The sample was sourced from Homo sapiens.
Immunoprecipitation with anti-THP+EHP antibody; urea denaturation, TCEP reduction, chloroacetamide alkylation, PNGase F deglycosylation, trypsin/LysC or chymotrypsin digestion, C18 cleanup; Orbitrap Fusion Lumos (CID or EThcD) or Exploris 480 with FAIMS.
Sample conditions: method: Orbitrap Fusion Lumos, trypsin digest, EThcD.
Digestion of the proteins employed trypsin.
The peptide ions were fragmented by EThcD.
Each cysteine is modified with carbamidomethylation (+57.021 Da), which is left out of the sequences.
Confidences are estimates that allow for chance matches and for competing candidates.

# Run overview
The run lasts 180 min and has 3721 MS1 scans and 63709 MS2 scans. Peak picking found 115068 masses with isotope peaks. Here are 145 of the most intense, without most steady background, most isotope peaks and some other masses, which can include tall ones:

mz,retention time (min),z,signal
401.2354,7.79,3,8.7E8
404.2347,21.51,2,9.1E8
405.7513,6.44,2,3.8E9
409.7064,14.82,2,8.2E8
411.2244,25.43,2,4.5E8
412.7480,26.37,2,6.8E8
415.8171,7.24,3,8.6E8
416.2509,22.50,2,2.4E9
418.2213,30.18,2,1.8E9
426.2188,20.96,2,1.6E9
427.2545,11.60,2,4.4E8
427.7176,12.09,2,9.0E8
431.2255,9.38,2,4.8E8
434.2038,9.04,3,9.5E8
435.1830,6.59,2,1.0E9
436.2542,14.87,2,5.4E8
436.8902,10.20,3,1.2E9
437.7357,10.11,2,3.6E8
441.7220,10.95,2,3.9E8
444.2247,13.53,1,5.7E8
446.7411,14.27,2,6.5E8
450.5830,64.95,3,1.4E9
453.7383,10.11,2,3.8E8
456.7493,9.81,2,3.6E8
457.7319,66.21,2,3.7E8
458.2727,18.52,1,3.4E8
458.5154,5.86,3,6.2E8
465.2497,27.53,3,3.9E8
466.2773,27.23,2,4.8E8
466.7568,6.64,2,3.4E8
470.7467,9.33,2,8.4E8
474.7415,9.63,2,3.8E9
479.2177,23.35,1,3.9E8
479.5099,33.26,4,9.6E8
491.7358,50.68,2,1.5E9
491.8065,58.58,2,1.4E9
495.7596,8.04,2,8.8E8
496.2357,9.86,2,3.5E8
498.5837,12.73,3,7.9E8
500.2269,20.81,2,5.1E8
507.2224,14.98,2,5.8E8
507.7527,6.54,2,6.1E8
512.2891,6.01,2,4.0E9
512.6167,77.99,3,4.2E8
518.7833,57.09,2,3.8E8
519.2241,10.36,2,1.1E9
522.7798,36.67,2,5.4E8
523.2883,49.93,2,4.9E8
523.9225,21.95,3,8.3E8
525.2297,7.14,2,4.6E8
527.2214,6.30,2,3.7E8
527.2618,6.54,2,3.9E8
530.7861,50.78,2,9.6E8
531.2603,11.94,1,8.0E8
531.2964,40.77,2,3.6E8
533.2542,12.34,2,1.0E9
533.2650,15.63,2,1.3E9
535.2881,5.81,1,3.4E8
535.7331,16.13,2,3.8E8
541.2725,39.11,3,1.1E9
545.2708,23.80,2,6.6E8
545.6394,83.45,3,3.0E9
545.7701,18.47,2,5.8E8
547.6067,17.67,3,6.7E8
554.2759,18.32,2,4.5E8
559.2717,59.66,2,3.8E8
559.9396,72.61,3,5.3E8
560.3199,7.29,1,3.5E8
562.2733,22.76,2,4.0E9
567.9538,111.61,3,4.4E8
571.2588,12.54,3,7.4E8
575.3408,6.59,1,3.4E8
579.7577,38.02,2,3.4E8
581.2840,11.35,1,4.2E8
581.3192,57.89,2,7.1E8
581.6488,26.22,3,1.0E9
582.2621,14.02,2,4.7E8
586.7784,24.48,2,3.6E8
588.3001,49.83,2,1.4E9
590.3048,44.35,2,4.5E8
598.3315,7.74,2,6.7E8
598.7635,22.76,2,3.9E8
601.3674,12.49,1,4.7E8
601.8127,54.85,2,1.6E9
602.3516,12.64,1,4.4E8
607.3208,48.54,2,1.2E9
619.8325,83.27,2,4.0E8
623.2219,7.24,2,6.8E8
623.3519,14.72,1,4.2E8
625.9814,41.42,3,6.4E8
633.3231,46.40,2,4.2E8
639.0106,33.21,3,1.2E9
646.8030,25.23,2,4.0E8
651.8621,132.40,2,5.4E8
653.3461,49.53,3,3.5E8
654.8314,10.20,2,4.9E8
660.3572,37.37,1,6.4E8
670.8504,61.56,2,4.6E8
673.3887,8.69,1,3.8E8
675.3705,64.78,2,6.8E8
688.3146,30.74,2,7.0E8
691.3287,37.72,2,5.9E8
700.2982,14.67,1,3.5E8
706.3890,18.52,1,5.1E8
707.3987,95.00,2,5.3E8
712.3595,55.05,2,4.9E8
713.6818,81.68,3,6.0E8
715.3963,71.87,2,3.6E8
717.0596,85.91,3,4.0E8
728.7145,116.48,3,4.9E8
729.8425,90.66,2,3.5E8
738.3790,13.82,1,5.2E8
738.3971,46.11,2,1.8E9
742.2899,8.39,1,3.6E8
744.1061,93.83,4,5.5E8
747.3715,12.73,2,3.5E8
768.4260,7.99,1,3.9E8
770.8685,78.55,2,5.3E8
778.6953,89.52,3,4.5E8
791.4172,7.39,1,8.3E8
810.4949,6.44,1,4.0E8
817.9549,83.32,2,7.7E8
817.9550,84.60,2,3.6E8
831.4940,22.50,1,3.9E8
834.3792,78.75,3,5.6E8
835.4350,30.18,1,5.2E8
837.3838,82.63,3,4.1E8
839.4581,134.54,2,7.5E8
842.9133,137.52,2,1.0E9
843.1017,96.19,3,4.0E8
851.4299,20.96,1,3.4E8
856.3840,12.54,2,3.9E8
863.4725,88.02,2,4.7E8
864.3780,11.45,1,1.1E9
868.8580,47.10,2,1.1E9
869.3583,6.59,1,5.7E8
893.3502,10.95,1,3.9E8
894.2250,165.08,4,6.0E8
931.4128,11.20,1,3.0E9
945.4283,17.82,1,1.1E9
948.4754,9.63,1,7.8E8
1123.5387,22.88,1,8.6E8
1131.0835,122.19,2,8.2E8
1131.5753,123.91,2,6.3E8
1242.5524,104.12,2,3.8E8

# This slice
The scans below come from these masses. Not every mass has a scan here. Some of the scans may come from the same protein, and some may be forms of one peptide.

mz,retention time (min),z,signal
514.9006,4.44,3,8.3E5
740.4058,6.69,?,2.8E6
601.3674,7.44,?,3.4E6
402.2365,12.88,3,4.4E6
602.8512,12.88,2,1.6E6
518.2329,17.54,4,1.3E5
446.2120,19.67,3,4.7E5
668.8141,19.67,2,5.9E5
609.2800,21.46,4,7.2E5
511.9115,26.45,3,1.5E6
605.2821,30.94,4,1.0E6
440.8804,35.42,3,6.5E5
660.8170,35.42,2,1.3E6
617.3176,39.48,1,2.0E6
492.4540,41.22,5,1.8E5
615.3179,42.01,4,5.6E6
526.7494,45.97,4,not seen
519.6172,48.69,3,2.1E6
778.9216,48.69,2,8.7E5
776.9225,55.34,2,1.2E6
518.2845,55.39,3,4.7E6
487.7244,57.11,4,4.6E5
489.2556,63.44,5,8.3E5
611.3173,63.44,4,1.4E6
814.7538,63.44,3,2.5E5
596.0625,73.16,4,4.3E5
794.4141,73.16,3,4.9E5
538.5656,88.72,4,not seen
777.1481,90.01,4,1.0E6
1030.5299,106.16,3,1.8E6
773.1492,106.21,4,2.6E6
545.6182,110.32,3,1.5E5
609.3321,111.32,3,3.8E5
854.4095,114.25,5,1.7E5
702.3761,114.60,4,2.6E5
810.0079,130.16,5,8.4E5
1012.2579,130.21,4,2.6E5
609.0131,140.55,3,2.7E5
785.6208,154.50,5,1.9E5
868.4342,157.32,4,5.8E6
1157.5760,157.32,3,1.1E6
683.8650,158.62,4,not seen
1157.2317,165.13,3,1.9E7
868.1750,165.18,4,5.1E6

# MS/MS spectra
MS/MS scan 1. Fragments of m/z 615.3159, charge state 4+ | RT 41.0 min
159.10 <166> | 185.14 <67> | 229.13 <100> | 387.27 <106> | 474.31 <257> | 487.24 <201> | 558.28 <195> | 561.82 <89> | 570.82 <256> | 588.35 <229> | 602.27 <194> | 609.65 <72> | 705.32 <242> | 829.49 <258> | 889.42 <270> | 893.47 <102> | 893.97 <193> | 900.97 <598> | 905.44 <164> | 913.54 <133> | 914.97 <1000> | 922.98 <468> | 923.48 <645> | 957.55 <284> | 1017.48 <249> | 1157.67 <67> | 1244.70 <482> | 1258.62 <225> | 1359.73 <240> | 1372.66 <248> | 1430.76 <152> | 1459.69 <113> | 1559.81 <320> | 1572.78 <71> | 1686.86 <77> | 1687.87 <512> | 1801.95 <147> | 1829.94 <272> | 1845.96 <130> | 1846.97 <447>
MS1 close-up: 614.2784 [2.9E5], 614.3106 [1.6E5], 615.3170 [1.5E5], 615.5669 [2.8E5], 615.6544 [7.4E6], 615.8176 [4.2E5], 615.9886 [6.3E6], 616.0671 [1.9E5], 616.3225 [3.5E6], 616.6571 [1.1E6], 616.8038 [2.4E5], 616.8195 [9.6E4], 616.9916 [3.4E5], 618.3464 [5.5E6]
Fragment assignments:
m/z 957.55: y8
m/z 1372.66: b12
Likeliest peptide: TALPNM(ox)DREAKEEYHVVIQAK [0.60]
Protein: Cadherin-11 (CDH11, P55287), if the peptide is right

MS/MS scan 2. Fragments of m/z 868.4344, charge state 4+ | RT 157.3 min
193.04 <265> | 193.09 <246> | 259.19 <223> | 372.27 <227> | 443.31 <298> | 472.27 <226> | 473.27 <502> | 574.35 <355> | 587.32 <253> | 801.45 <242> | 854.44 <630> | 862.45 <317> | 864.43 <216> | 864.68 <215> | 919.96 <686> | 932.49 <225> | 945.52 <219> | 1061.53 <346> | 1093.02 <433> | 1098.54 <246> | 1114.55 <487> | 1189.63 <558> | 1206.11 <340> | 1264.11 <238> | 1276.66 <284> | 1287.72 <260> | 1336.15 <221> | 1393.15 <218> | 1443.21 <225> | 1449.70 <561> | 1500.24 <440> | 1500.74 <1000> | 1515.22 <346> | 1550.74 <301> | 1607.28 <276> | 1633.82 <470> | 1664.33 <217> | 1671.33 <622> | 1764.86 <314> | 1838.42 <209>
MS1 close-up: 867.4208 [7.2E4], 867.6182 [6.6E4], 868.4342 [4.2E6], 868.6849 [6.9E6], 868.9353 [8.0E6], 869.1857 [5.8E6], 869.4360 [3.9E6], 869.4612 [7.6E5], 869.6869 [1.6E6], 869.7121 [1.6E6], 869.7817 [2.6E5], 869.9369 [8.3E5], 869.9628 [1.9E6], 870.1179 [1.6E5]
Fragment assignments:
m/z 862.45: y14++
m/z 259.19: z2
m/z 372.27: z3
m/z 443.31: z4
m/z 574.35: z5
m/z 945.52: z8
m/z 1287.72: z11
m/z 854.44: z14++
m/z 919.96: z15++
m/z 1098.54: z18++
m/z 1206.11: z20++
m/z 1336.15: z22++
m/z 1443.21: z24++
m/z 1500.24: z25++
m/z 473.27: c4
m/z 587.32: c5
m/z 801.45: c7
m/z 932.49: c8
m/z 1061.53: c9
m/z 1189.63: c10
m/z 1276.66: c11
m/z 1633.82: c14
m/z 1764.86: c15
m/z 1093.02: c18++
m/z 1264.11: c21++
m/z 1393.15: c23++
m/z 1449.70: c24++
m/z 1515.22: c25++
m/z 1550.74: c26++
m/z 1607.28: c27++
m/z 1671.33: c28++
m/z 1114.55: c28+++
m/z 472.27: y8-H2O++
m/z 1500.74: z25++ 13C
Likeliest peptide: QVLDNLTMEKSDLEMQYETLQEELMALKK [0.99]
Protein: Keratin, type I cytoskeletal 9 (KRT9, P35527) (or a close relative), a common contaminant

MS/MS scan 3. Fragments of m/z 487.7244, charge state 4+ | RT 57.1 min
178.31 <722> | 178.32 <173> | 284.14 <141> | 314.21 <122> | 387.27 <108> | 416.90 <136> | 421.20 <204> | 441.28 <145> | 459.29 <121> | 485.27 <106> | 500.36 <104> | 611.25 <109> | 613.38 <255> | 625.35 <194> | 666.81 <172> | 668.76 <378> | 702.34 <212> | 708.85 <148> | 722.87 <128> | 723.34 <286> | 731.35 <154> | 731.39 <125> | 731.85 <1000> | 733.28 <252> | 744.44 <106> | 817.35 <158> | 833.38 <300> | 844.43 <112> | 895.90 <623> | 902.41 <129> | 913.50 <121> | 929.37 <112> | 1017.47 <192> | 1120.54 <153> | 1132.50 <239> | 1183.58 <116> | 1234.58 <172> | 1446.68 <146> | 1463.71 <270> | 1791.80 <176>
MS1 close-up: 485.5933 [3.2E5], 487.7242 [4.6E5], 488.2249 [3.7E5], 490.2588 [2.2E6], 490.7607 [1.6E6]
Fragment assignments:
m/z 387.27: y3
m/z 500.36: y4
m/z 613.38: z5
m/z 1183.58: z9
m/z 833.38: z13++
m/z 284.14: c2
m/z 421.20: c3
m/z 929.37: c7
m/z 611.25: c9++
m/z 668.76: c10++
m/z 733.28: c11++
m/z 895.90: c14++
Likeliest peptide: EHHTDEYEYDELIVR [0.99]
Protein: Protein-glutamine gamma-glutamyltransferase K (TGM1, P22735)

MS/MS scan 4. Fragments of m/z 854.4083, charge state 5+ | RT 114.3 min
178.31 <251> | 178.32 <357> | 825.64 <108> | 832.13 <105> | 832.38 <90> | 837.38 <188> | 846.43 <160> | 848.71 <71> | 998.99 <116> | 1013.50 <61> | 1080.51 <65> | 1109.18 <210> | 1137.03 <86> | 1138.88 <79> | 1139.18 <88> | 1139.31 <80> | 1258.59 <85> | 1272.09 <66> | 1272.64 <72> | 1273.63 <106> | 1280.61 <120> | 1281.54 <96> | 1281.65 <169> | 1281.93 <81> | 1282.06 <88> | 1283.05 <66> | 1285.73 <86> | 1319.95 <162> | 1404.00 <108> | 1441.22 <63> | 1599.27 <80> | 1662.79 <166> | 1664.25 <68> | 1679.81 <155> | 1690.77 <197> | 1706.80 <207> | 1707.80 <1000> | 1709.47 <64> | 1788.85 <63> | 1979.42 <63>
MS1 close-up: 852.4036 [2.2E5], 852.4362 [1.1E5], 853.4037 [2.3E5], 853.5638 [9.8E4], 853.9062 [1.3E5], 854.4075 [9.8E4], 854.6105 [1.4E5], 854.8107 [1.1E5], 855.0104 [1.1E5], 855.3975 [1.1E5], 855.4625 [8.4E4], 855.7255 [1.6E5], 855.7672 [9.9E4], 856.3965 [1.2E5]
Fragment assignments:
m/z 998.99: z19++
m/z 1013.50: c9
m/z 1137.03: c20++
m/z 1599.27: c29++
Likeliest peptide: FAAPYEGFICESDQTKPLSNQPIVTISADDKDDTANGPR [0.60]
Protein: Cadherin-11 (CDH11, P55287), if the peptide is right

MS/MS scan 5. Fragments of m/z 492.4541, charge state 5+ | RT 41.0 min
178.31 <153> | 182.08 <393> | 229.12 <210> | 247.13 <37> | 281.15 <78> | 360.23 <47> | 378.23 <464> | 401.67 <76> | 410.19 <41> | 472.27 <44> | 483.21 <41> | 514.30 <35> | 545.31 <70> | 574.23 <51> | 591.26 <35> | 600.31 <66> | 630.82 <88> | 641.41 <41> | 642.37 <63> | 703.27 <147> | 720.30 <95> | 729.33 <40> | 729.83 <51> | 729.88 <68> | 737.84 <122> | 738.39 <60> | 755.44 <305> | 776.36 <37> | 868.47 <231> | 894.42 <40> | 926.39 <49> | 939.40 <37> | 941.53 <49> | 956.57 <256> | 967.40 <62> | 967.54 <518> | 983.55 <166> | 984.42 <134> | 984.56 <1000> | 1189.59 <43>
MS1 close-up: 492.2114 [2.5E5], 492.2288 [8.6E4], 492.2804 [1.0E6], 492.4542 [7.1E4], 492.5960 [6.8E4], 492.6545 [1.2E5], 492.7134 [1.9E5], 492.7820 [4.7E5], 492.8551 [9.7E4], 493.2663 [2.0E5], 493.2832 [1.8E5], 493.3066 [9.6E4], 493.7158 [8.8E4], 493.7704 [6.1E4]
Fragment assignments:
m/z 472.27: y12+++
m/z 641.41: z6
m/z 941.53: z8
m/z 600.31: z10++
m/z 514.30: c5
m/z 776.36: c7
m/z 630.82: c11++
Likeliest peptide: TALPNM(ox)DREAKEEYHVVIQAK [0.90]
Protein: Cadherin-11 (CDH11, P55287)

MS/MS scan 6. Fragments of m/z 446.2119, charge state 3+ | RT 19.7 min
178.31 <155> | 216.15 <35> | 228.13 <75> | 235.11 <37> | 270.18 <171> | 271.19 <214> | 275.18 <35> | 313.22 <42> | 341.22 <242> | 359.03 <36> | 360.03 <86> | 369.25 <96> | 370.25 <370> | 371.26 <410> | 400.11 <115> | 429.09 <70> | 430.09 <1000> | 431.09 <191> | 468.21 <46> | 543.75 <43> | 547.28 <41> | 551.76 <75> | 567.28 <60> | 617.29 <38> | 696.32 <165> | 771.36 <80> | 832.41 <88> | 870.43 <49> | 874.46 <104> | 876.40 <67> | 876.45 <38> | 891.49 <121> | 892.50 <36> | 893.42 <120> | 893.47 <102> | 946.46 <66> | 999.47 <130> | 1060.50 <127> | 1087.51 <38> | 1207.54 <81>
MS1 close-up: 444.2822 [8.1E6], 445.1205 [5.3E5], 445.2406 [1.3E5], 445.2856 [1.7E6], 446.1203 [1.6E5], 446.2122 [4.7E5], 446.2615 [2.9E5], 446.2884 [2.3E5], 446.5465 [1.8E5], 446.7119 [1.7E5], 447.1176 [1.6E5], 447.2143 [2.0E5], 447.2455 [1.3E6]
Fragment assignments:
m/z 551.76: y9++
m/z 771.36: z6
m/z 870.43: z7
m/z 999.47: z8
m/z 543.75: z9++
m/z 617.29: z10++
m/z 235.11: b2
m/z 468.21: c4
m/z 567.28: c5
m/z 696.32: c6
m/z 946.46: c8
m/z 1060.50: c9
m/z 1207.54: c10
m/z 1087.51: z9+H
Likeliest peptide: SFSEVELHNM(ox)K [0.99]
Protein: Dystroglycan 1 (DAG1, Q14118)

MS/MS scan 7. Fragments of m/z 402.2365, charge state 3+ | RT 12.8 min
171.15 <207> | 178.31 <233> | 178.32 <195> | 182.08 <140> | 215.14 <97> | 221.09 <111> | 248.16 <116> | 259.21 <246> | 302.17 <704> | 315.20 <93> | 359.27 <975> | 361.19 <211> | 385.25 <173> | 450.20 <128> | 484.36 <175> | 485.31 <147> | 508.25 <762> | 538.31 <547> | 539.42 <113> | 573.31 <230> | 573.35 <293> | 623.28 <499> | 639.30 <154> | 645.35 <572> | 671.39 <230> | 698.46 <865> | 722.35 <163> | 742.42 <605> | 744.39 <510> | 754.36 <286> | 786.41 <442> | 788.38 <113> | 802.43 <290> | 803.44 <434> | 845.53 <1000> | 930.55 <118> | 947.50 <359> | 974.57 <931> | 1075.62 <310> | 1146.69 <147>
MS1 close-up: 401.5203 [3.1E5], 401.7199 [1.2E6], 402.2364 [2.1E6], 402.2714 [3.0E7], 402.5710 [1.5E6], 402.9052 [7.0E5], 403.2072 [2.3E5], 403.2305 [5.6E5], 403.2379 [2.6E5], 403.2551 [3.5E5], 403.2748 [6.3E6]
Fragment assignments:
m/z 248.16: y2
m/z 639.30: y5
m/z 361.19: z3
m/z 508.25: z4
m/z 623.28: z5
m/z 722.35: z6
m/z 947.50: z8
m/z 259.21: c2
m/z 484.36: c4
m/z 698.46: c6
m/z 845.53: c7
m/z 974.57: c8
m/z 1075.62: c9
m/z 538.31: c9++
Likeliest peptide: LKKPVDFETK [0.99]
Protein: Cadherin-11 (CDH11, P55287)

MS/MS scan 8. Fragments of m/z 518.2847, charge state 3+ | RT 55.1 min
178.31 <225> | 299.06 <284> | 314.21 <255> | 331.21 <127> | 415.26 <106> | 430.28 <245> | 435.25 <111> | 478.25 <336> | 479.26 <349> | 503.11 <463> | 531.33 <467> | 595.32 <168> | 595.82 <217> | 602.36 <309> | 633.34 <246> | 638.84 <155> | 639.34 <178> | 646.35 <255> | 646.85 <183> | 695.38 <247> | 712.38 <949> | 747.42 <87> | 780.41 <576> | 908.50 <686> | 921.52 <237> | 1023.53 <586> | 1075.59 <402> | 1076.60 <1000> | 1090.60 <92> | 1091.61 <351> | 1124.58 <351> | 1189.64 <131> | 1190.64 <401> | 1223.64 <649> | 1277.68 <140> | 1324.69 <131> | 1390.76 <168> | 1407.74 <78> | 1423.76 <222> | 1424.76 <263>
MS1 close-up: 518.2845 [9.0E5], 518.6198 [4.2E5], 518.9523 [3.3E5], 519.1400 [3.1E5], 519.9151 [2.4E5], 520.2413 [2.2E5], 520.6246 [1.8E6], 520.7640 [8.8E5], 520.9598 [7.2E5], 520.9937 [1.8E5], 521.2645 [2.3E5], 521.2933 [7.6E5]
Fragment assignments:
m/z 1091.61: y10
m/z 646.85: y12++
m/z 331.21: z3
m/z 430.28: z4
m/z 531.33: z5
m/z 646.35: z6
m/z 921.52: z8
m/z 1075.59: z10
m/z 1189.64: z11
m/z 595.32: z11++
m/z 638.84: z12++
m/z 695.38: z13++
m/z 479.26: c4
m/z 633.34: c6
m/z 780.41: c7
m/z 908.50: c8
m/z 1023.53: c9
m/z 1124.58: c10
m/z 1223.64: c11
m/z 1324.69: c12
m/z 1423.76: c13
m/z 712.38: c13++
m/z 1076.60: z10+H
m/z 1190.64: z11+H
m/z 1277.68: z12+H
m/z 1390.76: z13+H
m/z 478.25: c4-H
m/z 595.82: z11++ 13C
m/z 639.34: z12++ 13C
m/z 1424.76: c13 13C
Likeliest peptide: FISNGPFKDTVTVK [0.99]
Protein: Cadherin-11 (CDH11, P55287)

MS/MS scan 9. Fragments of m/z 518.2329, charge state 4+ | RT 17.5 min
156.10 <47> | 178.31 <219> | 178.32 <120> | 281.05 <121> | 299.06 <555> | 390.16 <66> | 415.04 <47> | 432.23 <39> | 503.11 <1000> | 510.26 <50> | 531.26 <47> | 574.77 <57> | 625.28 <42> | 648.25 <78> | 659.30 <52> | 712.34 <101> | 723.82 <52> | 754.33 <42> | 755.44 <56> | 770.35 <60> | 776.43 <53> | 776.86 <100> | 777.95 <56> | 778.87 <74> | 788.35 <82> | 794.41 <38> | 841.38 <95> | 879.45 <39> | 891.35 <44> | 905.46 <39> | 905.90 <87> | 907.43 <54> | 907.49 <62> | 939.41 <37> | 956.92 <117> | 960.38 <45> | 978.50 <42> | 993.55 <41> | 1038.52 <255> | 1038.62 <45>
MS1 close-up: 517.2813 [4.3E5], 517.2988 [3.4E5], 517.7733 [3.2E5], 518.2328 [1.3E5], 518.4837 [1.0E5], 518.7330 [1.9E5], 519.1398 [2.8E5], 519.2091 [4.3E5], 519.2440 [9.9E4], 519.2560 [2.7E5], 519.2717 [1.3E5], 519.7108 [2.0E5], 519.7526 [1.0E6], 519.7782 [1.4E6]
Fragment assignments:
m/z 531.26: y8++
m/z 574.77: y9++
m/z 625.28: z5
m/z 754.33: z6
m/z 712.34: z11++
m/z 776.86: z12++
m/z 841.38: z13++
m/z 905.90: z14++
m/z 390.16: c3
m/z 648.25: c5
m/z 939.41: c7
m/z 659.30: c10++
m/z 723.82: c11++
m/z 788.35: c12++
m/z 956.92: c15++
Likeliest peptide: DQEEEYKSKYEEEAHR [0.99]
Protein: Keratin, type II cytoskeletal 78 (KRT78, Q8N1N4) (or a close relative), a common contaminant

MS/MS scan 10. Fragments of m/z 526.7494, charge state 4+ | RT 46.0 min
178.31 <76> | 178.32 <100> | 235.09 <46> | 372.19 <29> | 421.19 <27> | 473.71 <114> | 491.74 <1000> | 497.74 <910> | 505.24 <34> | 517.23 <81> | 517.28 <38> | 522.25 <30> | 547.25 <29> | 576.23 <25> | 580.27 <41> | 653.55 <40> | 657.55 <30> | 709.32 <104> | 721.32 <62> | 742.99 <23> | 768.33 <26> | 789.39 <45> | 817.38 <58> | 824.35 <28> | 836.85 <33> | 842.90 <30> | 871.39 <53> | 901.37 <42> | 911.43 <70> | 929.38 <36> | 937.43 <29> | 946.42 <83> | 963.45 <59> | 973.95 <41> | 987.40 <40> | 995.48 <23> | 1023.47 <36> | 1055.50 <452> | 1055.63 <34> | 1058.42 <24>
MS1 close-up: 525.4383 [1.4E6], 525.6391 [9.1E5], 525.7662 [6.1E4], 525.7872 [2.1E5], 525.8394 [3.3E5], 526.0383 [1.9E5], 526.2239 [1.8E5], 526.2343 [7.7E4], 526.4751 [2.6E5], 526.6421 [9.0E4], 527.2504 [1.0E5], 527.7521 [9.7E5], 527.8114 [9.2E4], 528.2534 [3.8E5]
Compared with scan 3, this peptide measures about 156.10 Da heavier. The peaks in common include scan 3's c3 and c7. Moved by the same mass, divided by the ion's charge: scan 3's c14++ to 973.95 (c15++ here), z13++ to 911.43 (z14++ here).
Fragment assignments:
m/z 842.90: z13++
m/z 911.43: z14++
m/z 421.19: c3
m/z 522.25: c4
m/z 929.38: c7
m/z 1058.42: c8
m/z 973.95: c15++
Likeliest peptide: EHHTDEYEYDELIVRR [0.90]
Protein: Protein-glutamine gamma-glutamyltransferase K (TGM1, P22735)

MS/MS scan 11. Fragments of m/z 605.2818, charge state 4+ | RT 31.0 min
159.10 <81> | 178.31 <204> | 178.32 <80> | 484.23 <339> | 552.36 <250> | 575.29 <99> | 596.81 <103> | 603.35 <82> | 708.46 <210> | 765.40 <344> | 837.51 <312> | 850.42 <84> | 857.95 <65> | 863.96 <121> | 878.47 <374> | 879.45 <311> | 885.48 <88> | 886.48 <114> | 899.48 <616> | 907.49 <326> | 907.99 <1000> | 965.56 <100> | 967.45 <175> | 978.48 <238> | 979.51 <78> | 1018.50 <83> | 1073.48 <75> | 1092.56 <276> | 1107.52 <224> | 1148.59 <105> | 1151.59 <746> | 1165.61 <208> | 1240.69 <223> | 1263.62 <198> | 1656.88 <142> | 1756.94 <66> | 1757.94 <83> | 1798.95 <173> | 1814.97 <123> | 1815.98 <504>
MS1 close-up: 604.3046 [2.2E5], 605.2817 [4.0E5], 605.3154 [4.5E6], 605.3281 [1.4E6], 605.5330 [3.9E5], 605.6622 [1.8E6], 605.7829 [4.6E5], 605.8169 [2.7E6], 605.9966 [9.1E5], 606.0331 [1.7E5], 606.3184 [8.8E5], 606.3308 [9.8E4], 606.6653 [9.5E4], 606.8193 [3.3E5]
Fragment assignments:
m/z 159.10: z1
Likeliest peptide: VGTTVGQVCATDKDEPDTMHTR [0.60]
Protein: Desmocollin-2 (DSC2, Q02487), if the peptide is right

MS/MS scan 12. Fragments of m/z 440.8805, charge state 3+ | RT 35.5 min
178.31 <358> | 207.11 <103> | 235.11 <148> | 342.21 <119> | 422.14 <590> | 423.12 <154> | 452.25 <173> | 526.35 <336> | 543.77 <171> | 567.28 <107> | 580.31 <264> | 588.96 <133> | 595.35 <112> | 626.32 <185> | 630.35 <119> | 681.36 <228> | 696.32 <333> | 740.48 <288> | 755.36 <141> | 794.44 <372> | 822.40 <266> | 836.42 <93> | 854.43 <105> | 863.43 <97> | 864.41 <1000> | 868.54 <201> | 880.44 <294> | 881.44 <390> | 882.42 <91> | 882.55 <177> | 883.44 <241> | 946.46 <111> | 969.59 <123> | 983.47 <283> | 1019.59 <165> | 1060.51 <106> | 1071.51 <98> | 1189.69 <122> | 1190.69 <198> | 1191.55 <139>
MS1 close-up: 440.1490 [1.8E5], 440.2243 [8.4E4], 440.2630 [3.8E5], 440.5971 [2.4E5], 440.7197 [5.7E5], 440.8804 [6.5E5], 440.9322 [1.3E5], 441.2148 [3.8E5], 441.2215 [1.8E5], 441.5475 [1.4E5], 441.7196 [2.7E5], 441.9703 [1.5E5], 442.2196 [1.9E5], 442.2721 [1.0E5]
Compared with scan 6, this peptide measures about 15.99 Da lighter. Recurring here: that scan's b2, c5, c6, c8 and c9. Moved by the same mass, divided by the ion's charge: that scan's c10 to 1191.55, y9++ to 543.77, z6 to 755.36, z7 to 854.43, z8 to 983.47.
Fragment assignments:
m/z 543.77: y9++
m/z 626.32: z5
m/z 755.36: z6
m/z 854.43: z7
m/z 983.47: z8
m/z 235.11: b2
m/z 567.28: c5
m/z 696.32: c6
m/z 946.46: c8
m/z 1060.51: c9
m/z 1191.55: c10
m/z 1071.51: z9+H
m/z 207.11: a2
Likeliest peptide: SFSEVELHNMK [0.99]
Protein: Dystroglycan 1 (DAG1, Q14118)

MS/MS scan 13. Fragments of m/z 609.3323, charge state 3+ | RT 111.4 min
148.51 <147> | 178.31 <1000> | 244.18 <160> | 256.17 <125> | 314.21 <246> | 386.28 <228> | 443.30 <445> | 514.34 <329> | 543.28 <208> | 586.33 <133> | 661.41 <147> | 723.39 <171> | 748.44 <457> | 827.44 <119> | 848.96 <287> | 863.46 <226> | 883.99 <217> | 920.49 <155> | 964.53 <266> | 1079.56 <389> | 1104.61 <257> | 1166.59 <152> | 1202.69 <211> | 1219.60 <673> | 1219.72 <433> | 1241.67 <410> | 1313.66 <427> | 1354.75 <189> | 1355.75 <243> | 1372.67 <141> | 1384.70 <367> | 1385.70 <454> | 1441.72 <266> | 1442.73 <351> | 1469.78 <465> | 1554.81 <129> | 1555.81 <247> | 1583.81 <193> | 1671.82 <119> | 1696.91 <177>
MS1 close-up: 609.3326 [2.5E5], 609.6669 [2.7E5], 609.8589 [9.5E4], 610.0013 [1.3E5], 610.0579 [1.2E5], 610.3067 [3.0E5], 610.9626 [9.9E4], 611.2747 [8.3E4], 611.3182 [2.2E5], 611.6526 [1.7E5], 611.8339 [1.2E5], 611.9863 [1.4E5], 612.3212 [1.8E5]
Fragment assignments:
m/z 244.18: z2
m/z 1554.81: z13
m/z 256.17: b3
m/z 1583.81: c14
m/z 1696.91: c15
m/z 848.96: c15++
m/z 920.49: y8-H2O
m/z 1555.81: z13+H
Likeliest peptide: IAANIYNKQSFTQSLK [0.55]; IAAINYNKQSFTQSLK [0.35]
Two adjacent residues could be the other way round.
Protein: Kinesin-like protein KIF13A (KIF13A, Q9H1H9), if the peptide is right

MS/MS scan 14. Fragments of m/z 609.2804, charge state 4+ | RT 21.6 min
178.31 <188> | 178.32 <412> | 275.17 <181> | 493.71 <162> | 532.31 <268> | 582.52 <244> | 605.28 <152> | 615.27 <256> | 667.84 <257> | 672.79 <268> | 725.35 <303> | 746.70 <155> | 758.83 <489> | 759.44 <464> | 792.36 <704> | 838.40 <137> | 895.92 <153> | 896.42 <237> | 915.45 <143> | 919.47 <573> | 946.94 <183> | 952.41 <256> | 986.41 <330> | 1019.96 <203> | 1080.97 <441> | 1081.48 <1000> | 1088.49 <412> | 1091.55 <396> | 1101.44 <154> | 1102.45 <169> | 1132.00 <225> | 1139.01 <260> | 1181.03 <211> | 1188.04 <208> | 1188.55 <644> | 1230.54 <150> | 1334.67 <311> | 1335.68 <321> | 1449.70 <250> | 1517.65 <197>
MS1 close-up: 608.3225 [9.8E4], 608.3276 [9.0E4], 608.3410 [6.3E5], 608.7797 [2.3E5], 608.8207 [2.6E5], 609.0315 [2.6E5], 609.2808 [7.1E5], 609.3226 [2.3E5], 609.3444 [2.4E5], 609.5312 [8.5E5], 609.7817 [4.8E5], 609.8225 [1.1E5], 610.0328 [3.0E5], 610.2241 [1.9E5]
Fragment assignments:
m/z 986.41: z8
m/z 493.71: z8++
m/z 1101.44: z9
m/z 615.27: z10++
m/z 672.79: z11++
m/z 758.83: z13++
m/z 952.41: z16++
m/z 1080.97: z19++
m/z 275.17: c3
m/z 532.31: c6
m/z 759.44: c8
m/z 919.47: c9
m/z 1091.55: c11
m/z 1334.67: c13
m/z 667.84: c13++
m/z 1449.70: c14
m/z 725.35: c14++
m/z 838.40: c16++
m/z 895.92: c17++
m/z 1019.96: c19++
m/z 1088.49: c20++
m/z 1139.01: c21++
m/z 1102.45: z9+H
m/z 1230.54: z10+H
m/z 1517.65: z13+H
m/z 896.42: c17++ 13C
m/z 1081.48: z19++ 13C
m/z 1335.68: c13 13C
Likeliest peptide: VGTTVGQVCATDKDEPDTM(ox)HTR [0.99]
Protein: Desmocollin-2 (DSC2, Q02487)

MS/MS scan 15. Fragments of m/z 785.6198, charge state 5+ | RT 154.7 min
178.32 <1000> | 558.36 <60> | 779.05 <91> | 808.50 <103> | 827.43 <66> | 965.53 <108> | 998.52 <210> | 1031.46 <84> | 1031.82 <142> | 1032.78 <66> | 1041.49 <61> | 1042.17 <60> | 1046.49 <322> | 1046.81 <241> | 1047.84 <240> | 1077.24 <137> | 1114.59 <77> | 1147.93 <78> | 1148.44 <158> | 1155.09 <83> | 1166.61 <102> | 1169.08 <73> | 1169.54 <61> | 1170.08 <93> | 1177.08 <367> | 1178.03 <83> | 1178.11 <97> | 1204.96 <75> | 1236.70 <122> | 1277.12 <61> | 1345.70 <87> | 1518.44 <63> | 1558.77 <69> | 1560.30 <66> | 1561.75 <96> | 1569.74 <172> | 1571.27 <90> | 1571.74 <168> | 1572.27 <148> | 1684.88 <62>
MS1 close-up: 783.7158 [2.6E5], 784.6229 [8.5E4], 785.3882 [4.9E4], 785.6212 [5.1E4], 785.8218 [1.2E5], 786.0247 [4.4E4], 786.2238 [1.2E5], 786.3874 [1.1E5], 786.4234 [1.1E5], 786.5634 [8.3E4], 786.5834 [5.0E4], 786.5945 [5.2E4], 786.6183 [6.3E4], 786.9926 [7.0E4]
Fragment assignments: no ion series assigned
Likeliest peptide: unidentified

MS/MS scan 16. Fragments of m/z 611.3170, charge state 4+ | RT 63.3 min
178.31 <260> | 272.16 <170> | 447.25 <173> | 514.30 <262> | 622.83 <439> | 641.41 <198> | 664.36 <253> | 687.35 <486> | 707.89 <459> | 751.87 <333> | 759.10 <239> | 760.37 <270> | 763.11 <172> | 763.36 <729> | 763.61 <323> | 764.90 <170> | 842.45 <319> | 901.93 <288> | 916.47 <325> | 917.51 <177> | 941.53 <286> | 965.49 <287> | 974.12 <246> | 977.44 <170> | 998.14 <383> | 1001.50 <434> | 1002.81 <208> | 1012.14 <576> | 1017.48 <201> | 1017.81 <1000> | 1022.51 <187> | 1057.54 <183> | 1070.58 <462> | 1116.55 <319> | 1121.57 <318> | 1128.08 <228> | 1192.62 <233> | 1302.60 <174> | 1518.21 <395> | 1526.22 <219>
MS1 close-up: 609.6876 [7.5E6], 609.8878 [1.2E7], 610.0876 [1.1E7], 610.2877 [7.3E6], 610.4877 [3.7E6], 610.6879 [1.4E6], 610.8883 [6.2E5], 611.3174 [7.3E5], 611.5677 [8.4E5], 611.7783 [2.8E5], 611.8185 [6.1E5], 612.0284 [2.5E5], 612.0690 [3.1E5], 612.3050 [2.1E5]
Against scan 5, the neutral mass is about 16.00 Da lighter. Recurring here: that scan's c5, z6 and z8. Moved by the same mass, divided by the ion's charge: scan 5's c7 to 760.37, c11++ to 622.83.
Fragment assignments:
m/z 707.89: y12++
m/z 641.41: z6
m/z 941.53: z8
m/z 1070.58: z9
m/z 664.36: z11++
m/z 842.45: z14++
m/z 965.49: z16++
m/z 1022.51: z17++
m/z 514.30: c5
m/z 760.37: c7
m/z 916.47: c8
m/z 1116.55: c10
m/z 622.83: c11++
m/z 687.35: c12++
m/z 751.87: c13++
m/z 901.93: c15++
m/z 1057.54: c18++
m/z 1121.57: c19++
Likeliest peptide: TALPNMDREAKEEYHVVIQAK [0.99]
Protein: Cadherin-11 (CDH11, P55287)

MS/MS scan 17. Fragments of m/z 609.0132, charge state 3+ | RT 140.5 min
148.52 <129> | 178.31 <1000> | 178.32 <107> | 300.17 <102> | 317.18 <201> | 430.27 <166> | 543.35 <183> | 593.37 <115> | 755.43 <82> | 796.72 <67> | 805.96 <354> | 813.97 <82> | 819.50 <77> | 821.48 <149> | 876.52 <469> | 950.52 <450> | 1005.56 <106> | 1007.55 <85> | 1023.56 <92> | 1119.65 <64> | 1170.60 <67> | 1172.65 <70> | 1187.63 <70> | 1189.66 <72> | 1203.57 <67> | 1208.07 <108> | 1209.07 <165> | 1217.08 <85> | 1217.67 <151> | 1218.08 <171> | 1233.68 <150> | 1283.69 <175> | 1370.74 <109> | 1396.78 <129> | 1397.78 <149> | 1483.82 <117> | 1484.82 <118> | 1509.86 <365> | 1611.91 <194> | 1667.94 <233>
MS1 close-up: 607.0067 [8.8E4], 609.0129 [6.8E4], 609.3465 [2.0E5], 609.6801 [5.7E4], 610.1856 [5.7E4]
Fragment assignments:
m/z 1023.56: y9
m/z 813.97: y14++
m/z 593.37: z5
m/z 821.48: z7
m/z 950.52: z8
m/z 1007.55: z9
m/z 1170.60: z10
m/z 1283.69: z11
m/z 1396.78: z12
m/z 1509.86: z13
m/z 755.43: z13++
m/z 805.96: z14++
m/z 317.18: c3
m/z 430.27: c4
m/z 543.35: c5
m/z 819.50: c7
m/z 876.52: c8
m/z 1005.56: c9
m/z 1233.68: c11
m/z 1370.74: c12
m/z 1483.82: c13
m/z 1667.94: c15
m/z 1397.78: z12+H
m/z 1611.91: z14+H
m/z 1484.82: c13 13C
Likeliest peptide: TPTLILYGELDHILAR [0.99]
Protein: Protein ABHD14A (ABHD14A, Q9BUJ0)

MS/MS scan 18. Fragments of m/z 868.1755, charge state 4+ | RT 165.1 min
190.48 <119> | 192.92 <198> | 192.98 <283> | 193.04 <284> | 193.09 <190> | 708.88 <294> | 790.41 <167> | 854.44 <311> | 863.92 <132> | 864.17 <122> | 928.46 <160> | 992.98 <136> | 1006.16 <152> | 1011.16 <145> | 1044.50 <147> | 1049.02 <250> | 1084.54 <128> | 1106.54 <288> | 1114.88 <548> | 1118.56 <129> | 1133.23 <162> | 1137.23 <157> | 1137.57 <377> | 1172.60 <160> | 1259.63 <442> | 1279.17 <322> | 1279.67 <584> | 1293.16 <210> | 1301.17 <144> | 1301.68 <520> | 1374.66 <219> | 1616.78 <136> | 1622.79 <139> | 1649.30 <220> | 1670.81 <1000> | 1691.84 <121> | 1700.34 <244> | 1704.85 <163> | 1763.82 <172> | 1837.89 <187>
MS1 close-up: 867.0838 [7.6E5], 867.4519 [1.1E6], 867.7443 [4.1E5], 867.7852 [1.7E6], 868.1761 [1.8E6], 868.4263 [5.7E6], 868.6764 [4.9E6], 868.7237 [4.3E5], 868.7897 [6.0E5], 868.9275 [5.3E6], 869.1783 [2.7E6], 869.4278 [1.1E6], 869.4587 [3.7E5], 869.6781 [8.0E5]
Relative to scan 2, this peptide measures about 1.04 Da lighter. The peaks in common include that scan's z14++. Shifted by that mass, divided by the ion's charge: scan 2's c15 to 1763.82, c28++ to 1670.81.
Fragment assignments:
m/z 1011.16: y25+++
m/z 708.88: z12++
m/z 790.41: z13++
m/z 854.44: z14++
m/z 1049.02: z17++
m/z 1106.54: z18++
m/z 1114.88: z28+++
m/z 1044.50: c9
m/z 1172.60: c10
m/z 1259.63: c11
m/z 1374.66: c12
m/z 1616.78: c14
m/z 1763.82: c15
m/z 1670.81: c28++
m/z 1137.57: b10-H2O
m/z 863.92: precursor-NH3++++
m/z 864.17: precursor-NH3++++ 13C
Likeliest peptide: (pyro)-QVLDNLTMEKSDLEM(ox)QYETLQEELMALKK [0.90]
Protein: Keratin, type I cytoskeletal 9 (KRT9, P35527) (or a close relative), a common contaminant

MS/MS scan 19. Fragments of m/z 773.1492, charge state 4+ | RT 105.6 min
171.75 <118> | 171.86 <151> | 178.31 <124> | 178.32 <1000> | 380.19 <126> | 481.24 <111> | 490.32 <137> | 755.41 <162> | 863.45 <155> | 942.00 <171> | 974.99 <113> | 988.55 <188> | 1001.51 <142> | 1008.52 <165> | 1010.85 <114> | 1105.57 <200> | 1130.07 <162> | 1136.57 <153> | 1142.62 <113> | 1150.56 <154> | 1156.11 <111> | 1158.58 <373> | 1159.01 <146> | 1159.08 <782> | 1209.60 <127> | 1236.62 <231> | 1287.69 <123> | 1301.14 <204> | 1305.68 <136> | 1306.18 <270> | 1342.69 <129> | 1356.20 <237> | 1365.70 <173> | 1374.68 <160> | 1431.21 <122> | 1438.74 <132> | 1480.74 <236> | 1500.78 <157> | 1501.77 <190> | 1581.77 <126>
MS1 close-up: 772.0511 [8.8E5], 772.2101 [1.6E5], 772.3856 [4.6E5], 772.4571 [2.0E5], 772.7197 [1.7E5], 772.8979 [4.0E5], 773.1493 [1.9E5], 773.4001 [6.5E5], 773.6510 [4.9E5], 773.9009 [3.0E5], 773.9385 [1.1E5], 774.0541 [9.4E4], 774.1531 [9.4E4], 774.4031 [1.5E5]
Fragment assignments:
m/z 1156.11: y20++
m/z 490.32: z4
m/z 1142.62: z10
m/z 755.41: z13++
m/z 863.45: z15++
m/z 1305.68: z23++
m/z 1356.20: z24++
m/z 1501.77: z26++
m/z 1001.51: z26+++
m/z 380.19: c3
m/z 481.24: c4
m/z 1209.60: c11
m/z 1365.70: c12
m/z 1581.77: c14
m/z 974.99: c17++
m/z 1236.62: c22++
m/z 1301.14: c23++
m/z 1374.68: c24++
m/z 1431.21: c25++
m/z 1500.78: y26-H2O++
m/z 1306.18: z23++ 13C
Likeliest peptide: AQYTLMAQAVDRDTNRPLEPPSEFIVK [0.98]
Protein: Cadherin-11 (CDH11, P55287)

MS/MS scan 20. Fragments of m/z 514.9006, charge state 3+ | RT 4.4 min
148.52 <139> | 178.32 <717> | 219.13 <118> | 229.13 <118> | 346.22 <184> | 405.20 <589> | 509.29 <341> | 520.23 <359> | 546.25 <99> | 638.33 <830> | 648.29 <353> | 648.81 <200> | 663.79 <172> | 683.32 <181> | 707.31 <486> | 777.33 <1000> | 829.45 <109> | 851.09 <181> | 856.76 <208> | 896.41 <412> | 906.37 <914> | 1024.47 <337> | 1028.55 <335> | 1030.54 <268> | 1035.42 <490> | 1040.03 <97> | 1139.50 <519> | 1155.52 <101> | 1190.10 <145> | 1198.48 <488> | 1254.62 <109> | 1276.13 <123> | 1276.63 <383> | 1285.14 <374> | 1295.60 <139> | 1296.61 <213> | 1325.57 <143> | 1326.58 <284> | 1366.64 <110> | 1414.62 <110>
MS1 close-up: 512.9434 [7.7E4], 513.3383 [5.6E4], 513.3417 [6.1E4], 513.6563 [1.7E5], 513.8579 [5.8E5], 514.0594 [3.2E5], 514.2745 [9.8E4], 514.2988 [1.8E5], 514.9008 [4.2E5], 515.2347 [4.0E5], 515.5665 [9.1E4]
Fragment assignments:
m/z 1155.52: y9
m/z 346.22: z3
m/z 509.29: z4
m/z 638.33: z5
m/z 896.41: z7
m/z 1024.47: z8
m/z 1139.50: z9
m/z 1295.60: z10
m/z 405.20: c3
m/z 520.23: c4
m/z 648.29: c5
m/z 777.33: c6
m/z 906.37: c7
m/z 1035.42: c8
m/z 1198.48: c9
m/z 1326.58: c10
m/z 663.79: c10++
m/z 707.31: c11++
m/z 219.13: z2+H
m/z 1296.61: z10+H
m/z 1325.57: c10-H
Likeliest peptide: ACRDQEEEYKSK [0.99]
Protein: Keratin, type II cytoskeletal 78 (KRT78, Q8N1N4) (or a close relative), a common contaminant

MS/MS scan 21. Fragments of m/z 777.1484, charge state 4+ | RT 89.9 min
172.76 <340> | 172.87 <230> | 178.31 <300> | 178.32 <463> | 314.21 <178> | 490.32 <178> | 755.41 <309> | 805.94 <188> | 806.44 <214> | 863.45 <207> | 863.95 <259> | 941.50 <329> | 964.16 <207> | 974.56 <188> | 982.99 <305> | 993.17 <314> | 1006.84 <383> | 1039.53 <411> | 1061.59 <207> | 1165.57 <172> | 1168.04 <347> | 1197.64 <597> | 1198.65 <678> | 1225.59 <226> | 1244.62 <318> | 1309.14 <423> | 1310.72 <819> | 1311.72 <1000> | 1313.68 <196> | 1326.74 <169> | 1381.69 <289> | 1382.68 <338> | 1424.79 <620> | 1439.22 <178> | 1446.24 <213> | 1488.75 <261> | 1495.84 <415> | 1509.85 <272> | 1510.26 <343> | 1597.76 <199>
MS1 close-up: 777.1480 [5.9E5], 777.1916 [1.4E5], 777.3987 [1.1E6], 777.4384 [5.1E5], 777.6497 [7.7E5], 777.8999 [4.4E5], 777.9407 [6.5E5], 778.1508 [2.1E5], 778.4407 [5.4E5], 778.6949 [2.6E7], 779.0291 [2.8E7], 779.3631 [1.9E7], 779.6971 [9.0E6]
Compared with scan 19, the neutral mass is about 16.00 Da heavier. Shared peaks include scan 19's z4, z13++ and z15++. Shifted by that mass, divided by the ion's charge: that scan's c11 to 1225.59, c12 to 1381.69, c14 to 1597.76, c17++ to 982.99, c22++ to 1244.62.
Fragment assignments:
m/z 490.32: z4
m/z 755.41: z13++
m/z 805.94: z14++
m/z 863.45: z15++
m/z 941.50: z16++
m/z 1313.68: z23++
m/z 964.16: z25+++
m/z 1006.84: z26+++
m/z 1225.59: c11
m/z 1381.69: c12
m/z 1597.76: c14
m/z 982.99: c17++
m/z 1039.53: c18++
m/z 1244.62: c22++
m/z 1309.14: c23++
m/z 1382.68: c24++
m/z 1439.22: c25++
m/z 1488.75: c26++
m/z 806.44: z14++ 13C
m/z 863.95: z15++ 13C
Likeliest peptide: AQYTLM(ox)AQAVDRDTNRPLEPPSEFIVK [0.99]
Protein: Cadherin-11 (CDH11, P55287)

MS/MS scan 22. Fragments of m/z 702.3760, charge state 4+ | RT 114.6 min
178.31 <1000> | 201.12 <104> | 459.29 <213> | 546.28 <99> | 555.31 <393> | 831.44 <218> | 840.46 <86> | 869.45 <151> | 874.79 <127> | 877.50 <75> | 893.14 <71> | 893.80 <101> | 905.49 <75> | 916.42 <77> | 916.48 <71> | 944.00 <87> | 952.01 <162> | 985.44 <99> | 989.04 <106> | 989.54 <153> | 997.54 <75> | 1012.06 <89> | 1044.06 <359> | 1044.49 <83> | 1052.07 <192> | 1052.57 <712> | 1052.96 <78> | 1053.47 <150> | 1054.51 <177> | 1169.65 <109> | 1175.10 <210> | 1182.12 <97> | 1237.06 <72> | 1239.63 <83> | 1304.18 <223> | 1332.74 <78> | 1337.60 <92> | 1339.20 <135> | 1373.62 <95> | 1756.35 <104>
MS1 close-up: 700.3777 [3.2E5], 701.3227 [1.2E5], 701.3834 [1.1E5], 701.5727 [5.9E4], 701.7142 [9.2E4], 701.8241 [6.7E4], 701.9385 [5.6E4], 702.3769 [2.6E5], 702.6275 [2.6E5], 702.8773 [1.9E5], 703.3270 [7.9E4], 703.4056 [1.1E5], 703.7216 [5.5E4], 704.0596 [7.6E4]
Fragment assignments:
m/z 840.46: y15++
m/z 874.79: y23+++
m/z 989.04: z18++
m/z 1175.10: z21++
m/z 1239.63: z22++
m/z 869.45: z23+++
m/z 459.29: c4
m/z 831.44: c7
m/z 1012.06: c18++
m/z 1182.12: c21++
m/z 1339.20: c24++
m/z 893.14: c24+++
m/z 997.54: y9-H2O
m/z 989.54: z18++ 13C
Likeliest peptide: LAKEEGWLAEHMLILGITNPEGEKK [0.90]
Protein: Phosphoenolpyruvate carboxykinase, cytosolic [GTP] (PCK1, P35558)

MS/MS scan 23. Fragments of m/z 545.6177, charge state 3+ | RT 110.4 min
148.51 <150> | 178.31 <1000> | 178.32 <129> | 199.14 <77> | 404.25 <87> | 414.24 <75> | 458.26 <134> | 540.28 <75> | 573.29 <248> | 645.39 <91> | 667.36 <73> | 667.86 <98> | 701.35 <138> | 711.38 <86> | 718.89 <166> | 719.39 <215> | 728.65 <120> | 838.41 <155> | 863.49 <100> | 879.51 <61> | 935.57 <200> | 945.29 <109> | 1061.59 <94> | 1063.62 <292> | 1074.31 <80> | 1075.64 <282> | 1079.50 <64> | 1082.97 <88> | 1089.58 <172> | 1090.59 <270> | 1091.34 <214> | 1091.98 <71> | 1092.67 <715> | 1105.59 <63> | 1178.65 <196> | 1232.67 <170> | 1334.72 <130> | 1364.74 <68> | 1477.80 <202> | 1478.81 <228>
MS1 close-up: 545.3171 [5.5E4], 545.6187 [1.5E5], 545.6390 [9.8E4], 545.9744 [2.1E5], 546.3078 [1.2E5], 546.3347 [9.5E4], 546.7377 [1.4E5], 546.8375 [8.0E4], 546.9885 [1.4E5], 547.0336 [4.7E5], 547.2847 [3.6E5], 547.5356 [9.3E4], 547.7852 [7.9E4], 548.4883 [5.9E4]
Fragment assignments: no ion series assigned
Likeliest peptide: no confident match

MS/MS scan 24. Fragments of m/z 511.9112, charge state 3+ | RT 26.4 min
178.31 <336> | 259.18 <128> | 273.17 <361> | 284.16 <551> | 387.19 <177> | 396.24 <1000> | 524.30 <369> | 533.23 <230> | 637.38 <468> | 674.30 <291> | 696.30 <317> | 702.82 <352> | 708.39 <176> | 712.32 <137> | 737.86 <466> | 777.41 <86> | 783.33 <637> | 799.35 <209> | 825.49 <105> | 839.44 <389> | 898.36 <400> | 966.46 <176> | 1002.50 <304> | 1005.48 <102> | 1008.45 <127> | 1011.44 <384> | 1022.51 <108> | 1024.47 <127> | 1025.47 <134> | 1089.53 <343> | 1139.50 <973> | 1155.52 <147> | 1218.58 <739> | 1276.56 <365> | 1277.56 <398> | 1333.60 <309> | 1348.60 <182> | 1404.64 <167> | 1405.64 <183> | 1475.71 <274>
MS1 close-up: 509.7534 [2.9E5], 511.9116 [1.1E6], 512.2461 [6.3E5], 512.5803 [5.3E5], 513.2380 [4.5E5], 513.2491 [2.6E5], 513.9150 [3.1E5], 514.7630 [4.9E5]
Fragment assignments:
m/z 712.32: y6
m/z 799.35: y7
m/z 1155.52: y10
m/z 533.23: z5
m/z 696.30: z6
m/z 783.33: z7
m/z 898.36: z8
m/z 1011.44: z9
m/z 1139.50: z10
m/z 1276.56: z11
m/z 674.30: z12++
m/z 259.18: c3
m/z 396.24: c4
m/z 524.30: c5
m/z 637.38: c6
m/z 839.44: c8
m/z 1002.50: c9
m/z 1089.53: c10
m/z 1218.58: c11
m/z 1333.60: c12
m/z 1404.64: c13
m/z 702.82: c13++
m/z 1277.56: z11+H
m/z 1348.60: z12+H
m/z 1405.64: c13 13C
Likeliest peptide: LGAHQLDSYSEDAK [0.99]
Protein: Prostasin (PRSS8, Q16651)

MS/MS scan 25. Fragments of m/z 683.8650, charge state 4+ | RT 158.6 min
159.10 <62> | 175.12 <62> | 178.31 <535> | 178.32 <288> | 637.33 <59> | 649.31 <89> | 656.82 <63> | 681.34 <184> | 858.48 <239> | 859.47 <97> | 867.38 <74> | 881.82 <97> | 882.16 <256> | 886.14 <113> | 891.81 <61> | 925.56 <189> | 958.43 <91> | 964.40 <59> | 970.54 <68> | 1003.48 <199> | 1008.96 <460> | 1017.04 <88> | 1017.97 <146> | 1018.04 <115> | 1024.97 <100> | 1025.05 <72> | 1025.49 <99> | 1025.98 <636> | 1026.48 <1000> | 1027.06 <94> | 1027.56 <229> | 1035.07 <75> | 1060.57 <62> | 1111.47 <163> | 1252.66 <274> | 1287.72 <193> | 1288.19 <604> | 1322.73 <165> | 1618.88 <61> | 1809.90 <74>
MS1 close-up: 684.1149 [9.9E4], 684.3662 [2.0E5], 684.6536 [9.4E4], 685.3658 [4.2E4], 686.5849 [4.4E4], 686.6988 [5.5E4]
Fragment assignments: no ion series assigned
Likeliest peptide: unidentified

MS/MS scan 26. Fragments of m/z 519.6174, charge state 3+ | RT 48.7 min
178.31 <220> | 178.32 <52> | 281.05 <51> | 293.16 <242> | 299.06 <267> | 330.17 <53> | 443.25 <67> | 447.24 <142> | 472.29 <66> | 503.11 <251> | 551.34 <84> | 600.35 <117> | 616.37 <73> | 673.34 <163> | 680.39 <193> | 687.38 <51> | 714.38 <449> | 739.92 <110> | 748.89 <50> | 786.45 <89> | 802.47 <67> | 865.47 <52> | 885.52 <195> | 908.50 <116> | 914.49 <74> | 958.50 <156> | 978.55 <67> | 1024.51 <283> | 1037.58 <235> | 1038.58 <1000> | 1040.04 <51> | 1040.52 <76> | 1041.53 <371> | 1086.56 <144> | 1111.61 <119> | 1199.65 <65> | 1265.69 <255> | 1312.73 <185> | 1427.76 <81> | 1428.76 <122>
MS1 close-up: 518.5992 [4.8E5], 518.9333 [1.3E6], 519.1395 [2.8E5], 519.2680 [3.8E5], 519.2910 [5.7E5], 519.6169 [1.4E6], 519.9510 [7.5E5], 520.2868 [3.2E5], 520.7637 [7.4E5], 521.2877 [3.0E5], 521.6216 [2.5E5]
Fragment assignments:
m/z 616.37: y5
m/z 802.47: y7
m/z 472.29: z4
m/z 600.35: z5
m/z 687.38: z6
m/z 786.45: z7
m/z 885.52: z8
m/z 1111.61: z10
m/z 1265.69: z12
m/z 293.16: c2
m/z 447.24: c4
m/z 673.34: c6
m/z 958.50: c9
m/z 1086.56: c10
m/z 1199.65: c11
m/z 1312.73: c12
m/z 1427.76: c13
m/z 714.38: c13++
m/z 1428.76: c13 13C
Likeliest peptide: M(ox)KGPEPVVSQIIDK [0.99]
Protein: Glypican-3 (GPC3, P51654)

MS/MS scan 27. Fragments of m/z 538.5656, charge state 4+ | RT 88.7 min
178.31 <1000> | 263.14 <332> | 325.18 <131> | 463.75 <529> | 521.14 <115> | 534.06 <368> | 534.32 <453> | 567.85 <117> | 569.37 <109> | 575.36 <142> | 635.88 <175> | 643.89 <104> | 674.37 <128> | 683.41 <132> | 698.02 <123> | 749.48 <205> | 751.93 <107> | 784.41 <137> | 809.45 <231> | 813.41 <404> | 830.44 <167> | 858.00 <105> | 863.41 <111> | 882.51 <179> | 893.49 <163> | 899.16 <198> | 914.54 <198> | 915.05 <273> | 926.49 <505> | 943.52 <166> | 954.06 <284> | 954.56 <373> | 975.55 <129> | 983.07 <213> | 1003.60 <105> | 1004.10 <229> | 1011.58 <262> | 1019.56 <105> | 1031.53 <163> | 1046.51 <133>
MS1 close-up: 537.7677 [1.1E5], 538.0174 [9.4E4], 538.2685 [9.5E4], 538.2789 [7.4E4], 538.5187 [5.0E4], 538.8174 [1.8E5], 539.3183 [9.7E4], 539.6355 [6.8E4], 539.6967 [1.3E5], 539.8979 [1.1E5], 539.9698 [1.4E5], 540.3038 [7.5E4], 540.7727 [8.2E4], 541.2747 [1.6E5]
Fragment assignments:
m/z 575.36: y10++
m/z 643.89: y11++
m/z 325.18: z3
m/z 749.48: z7
m/z 635.88: z11++
m/z 954.06: z17++
m/z 1003.60: z18++
m/z 569.37: c5
m/z 683.41: c6
m/z 882.51: c8
m/z 1019.56: c9
m/z 751.93: c13++
m/z 858.00: c15++
m/z 914.54: c16++
m/z 983.07: c17++
m/z 534.06: precursor-H2O++++
m/z 534.32: precursor-NH3++++
m/z 915.05: c16++ 13C
m/z 954.56: z17++ 13C
m/z 1004.10: z18++ 13C
Likeliest peptide: EVLPLNQAHRVEVVLLHGK [0.99]
Protein: Protein ABHD14A (ABHD14A, Q9BUJ0)

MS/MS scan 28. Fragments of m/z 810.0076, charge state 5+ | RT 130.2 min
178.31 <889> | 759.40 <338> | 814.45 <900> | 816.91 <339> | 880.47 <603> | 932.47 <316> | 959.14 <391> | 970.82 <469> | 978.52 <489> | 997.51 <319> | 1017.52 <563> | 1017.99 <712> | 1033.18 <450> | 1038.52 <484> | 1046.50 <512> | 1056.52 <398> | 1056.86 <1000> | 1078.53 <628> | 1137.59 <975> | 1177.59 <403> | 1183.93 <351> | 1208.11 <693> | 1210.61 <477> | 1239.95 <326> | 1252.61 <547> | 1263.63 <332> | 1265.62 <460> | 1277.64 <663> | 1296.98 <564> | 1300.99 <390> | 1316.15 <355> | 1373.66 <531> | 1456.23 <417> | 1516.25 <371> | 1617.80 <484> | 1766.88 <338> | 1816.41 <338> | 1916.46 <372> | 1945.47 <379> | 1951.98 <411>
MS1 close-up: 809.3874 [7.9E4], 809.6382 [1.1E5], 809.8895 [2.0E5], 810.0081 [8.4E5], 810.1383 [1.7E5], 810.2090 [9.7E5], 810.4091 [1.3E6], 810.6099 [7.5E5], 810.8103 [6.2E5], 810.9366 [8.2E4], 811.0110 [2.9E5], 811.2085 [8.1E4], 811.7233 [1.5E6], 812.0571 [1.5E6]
Fragment assignments:
m/z 880.47: z8
m/z 1017.52: z9
m/z 759.40: z14++
m/z 816.91: z15++
m/z 978.52: z18++
m/z 932.47: z26+++
m/z 970.82: z27+++
m/z 1078.53: z29+++
m/z 1766.88: z31++
m/z 1300.99: z35+++
m/z 814.45: c7
m/z 1137.59: c9
m/z 1252.61: c10
m/z 1017.99: c17++
m/z 1046.50: c18++
m/z 1208.11: c21++
m/z 1265.62: c22++
m/z 1316.15: c23++
m/z 1373.66: c24++
m/z 1056.52: c28+++
m/z 1177.59: c31+++
m/z 1210.61: c32+++
m/z 1296.98: c35+++
m/z 1056.86: c28+++ 13C
Likeliest peptide: EALPSWLHWDSQSHTLEGLPLDTDKGVHYISVSATR [0.90]
Protein: Dystroglycan 1 (DAG1, Q14118)

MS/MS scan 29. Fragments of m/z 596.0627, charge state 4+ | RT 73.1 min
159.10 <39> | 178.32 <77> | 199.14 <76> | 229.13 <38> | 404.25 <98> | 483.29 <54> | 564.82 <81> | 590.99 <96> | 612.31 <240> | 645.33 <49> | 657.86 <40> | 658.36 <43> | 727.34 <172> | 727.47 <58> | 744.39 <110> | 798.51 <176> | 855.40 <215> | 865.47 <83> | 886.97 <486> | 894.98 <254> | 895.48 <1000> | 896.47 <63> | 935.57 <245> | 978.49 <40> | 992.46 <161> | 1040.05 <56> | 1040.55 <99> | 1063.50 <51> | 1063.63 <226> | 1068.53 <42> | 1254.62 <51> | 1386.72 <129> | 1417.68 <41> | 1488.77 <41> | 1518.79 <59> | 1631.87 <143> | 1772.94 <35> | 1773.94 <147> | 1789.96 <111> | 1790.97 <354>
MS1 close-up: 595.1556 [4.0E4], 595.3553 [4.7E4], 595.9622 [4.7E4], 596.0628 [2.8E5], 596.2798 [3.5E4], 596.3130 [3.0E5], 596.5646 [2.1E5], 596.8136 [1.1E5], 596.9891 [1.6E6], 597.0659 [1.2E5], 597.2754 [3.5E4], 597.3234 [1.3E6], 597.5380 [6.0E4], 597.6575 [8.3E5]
Fragment assignments:
m/z 483.29: z9++
m/z 564.82: z10++
m/z 657.86: z11++
m/z 896.47: z15++
m/z 1040.05: z18++
m/z 1068.53: c10
m/z 1254.62: c11
m/z 1417.68: c12
m/z 978.49: c17++
m/z 658.36: z11++ 13C
m/z 1040.55: z18++ 13C
Likeliest peptide: ASQSISSYLNWYQQKPGKAPK [0.90]
Protein: Immunoglobulin kappa variable 1-39 (IGKV1-39, P01597)

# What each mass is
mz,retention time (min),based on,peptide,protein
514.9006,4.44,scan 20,ACRDQEEEYKSK,"KRT78 (or a close relative), a contaminant"
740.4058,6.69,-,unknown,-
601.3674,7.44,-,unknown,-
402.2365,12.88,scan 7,LKKPVDFETK,CDH11
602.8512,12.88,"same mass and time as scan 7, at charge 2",LKKPVDFETK,CDH11
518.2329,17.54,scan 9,DQEEEYKSKYEEEAHR,"KRT78 (or a close relative), a contaminant"
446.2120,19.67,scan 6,SFSEVELHNM(ox)K,DAG1
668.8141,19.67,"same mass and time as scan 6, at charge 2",SFSEVELHNM(ox)K,DAG1
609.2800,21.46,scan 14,VGTTVGQVCATDKDEPDTM(ox)HTR,DSC2
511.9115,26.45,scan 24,LGAHQLDSYSEDAK,PRSS8
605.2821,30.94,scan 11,VGTTVGQVCATDKDEPDTMHTR (uncertain),"DSC2, if the peptide is right"
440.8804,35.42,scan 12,SFSEVELHNMK,DAG1
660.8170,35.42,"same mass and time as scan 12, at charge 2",SFSEVELHNMK,DAG1
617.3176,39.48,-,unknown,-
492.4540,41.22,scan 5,TALPNM(ox)DREAKEEYHVVIQAK,CDH11
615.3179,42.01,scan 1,TALPNM(ox)DREAKEEYHVVIQAK (uncertain),"CDH11, if the peptide is right"
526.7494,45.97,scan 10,EHHTDEYEYDELIVRR,TGM1
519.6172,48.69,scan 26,M(ox)KGPEPVVSQIIDK,GPC3
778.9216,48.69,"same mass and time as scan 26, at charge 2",M(ox)KGPEPVVSQIIDK,GPC3
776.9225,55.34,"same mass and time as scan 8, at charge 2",FISNGPFKDTVTVK,CDH11
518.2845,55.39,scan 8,FISNGPFKDTVTVK,CDH11
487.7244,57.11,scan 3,EHHTDEYEYDELIVR,TGM1
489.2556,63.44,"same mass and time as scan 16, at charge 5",TALPNMDREAKEEYHVVIQAK,CDH11
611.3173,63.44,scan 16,TALPNMDREAKEEYHVVIQAK,CDH11
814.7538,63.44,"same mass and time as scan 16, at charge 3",TALPNMDREAKEEYHVVIQAK,CDH11
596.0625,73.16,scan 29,ASQSISSYLNWYQQKPGKAPK,IGKV1-39
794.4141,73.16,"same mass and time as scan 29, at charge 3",ASQSISSYLNWYQQKPGKAPK,IGKV1-39
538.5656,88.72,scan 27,EVLPLNQAHRVEVVLLHGK,ABHD14A
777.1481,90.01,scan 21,AQYTLM(ox)AQAVDRDTNRPLEPPSEFIVK,CDH11
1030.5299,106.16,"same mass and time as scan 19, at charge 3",AQYTLMAQAVDRDTNRPLEPPSEFIVK,CDH11
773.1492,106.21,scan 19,AQYTLMAQAVDRDTNRPLEPPSEFIVK,CDH11
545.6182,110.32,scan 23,unknown,-
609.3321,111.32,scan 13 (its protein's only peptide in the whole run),IAANIYNKQSFTQSLK (uncertain),"KIF13A, if the peptide is right (rests on one peptide)"
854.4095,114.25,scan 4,FAAPYEGFICESDQTKPLSNQPIVTISADDKDDTANGPR (uncertain),"CDH11, if the peptide is right"
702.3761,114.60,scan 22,LAKEEGWLAEHMLILGITNPEGEKK,PCK1
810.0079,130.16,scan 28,EALPSWLHWDSQSHTLEGLPLDTDKGVHYISVSATR,DAG1
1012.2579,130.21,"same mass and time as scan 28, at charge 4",EALPSWLHWDSQSHTLEGLPLDTDKGVHYISVSATR,DAG1
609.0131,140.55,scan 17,TPTLILYGELDHILAR,ABHD14A
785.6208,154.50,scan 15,unknown,-
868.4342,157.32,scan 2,QVLDNLTMEKSDLEMQYETLQEELMALKK,"KRT9 (or a close relative), a contaminant"
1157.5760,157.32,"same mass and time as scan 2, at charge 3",QVLDNLTMEKSDLEMQYETLQEELMALKK,"KRT9 (or a close relative), a contaminant"
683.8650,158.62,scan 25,unknown,-
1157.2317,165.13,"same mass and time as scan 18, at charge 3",(pyro)-QVLDNLTMEKSDLEM(ox)QYETLQEELMALKK,"KRT9 (or a close relative), a contaminant"
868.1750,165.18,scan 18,(pyro)-QVLDNLTMEKSDLEM(ox)QYETLQEELMALKK,"KRT9 (or a close relative), a contaminant"

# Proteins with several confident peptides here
- Scans 3 and 10: 2 peptides of Protein-glutamine gamma-glutamyltransferase K (TGM1, P22735). These scans cover residues 128-143 of its 817 residues.
- Scans 5, 7, 8, 16, 19 and 21: 4 peptides of Cadherin-11 (CDH11, P55287). These scans cover residues 122-148, 219-239, 331-340 and 358-371 of its 796 residues. Scans 1 and 4 may belong here too.
- Scans 6, 12 and 28: 2 peptides of Dystroglycan 1 (DAG1, Q14118). These scans cover residues 102-137 and 216-226 of its 895 residues.
- Scans 9 and 20: 2 peptides of Keratin, type II cytoskeletal 78 (KRT78, Q8N1N4), a common contaminant. These scans cover residues 189-207 of its 520 residues.
- Scans 17 and 27: 2 peptides of Protein ABHD14A (ABHD14A, Q9BUJ0). These scans cover residues 85-103 and 212-227 of its 271 residues.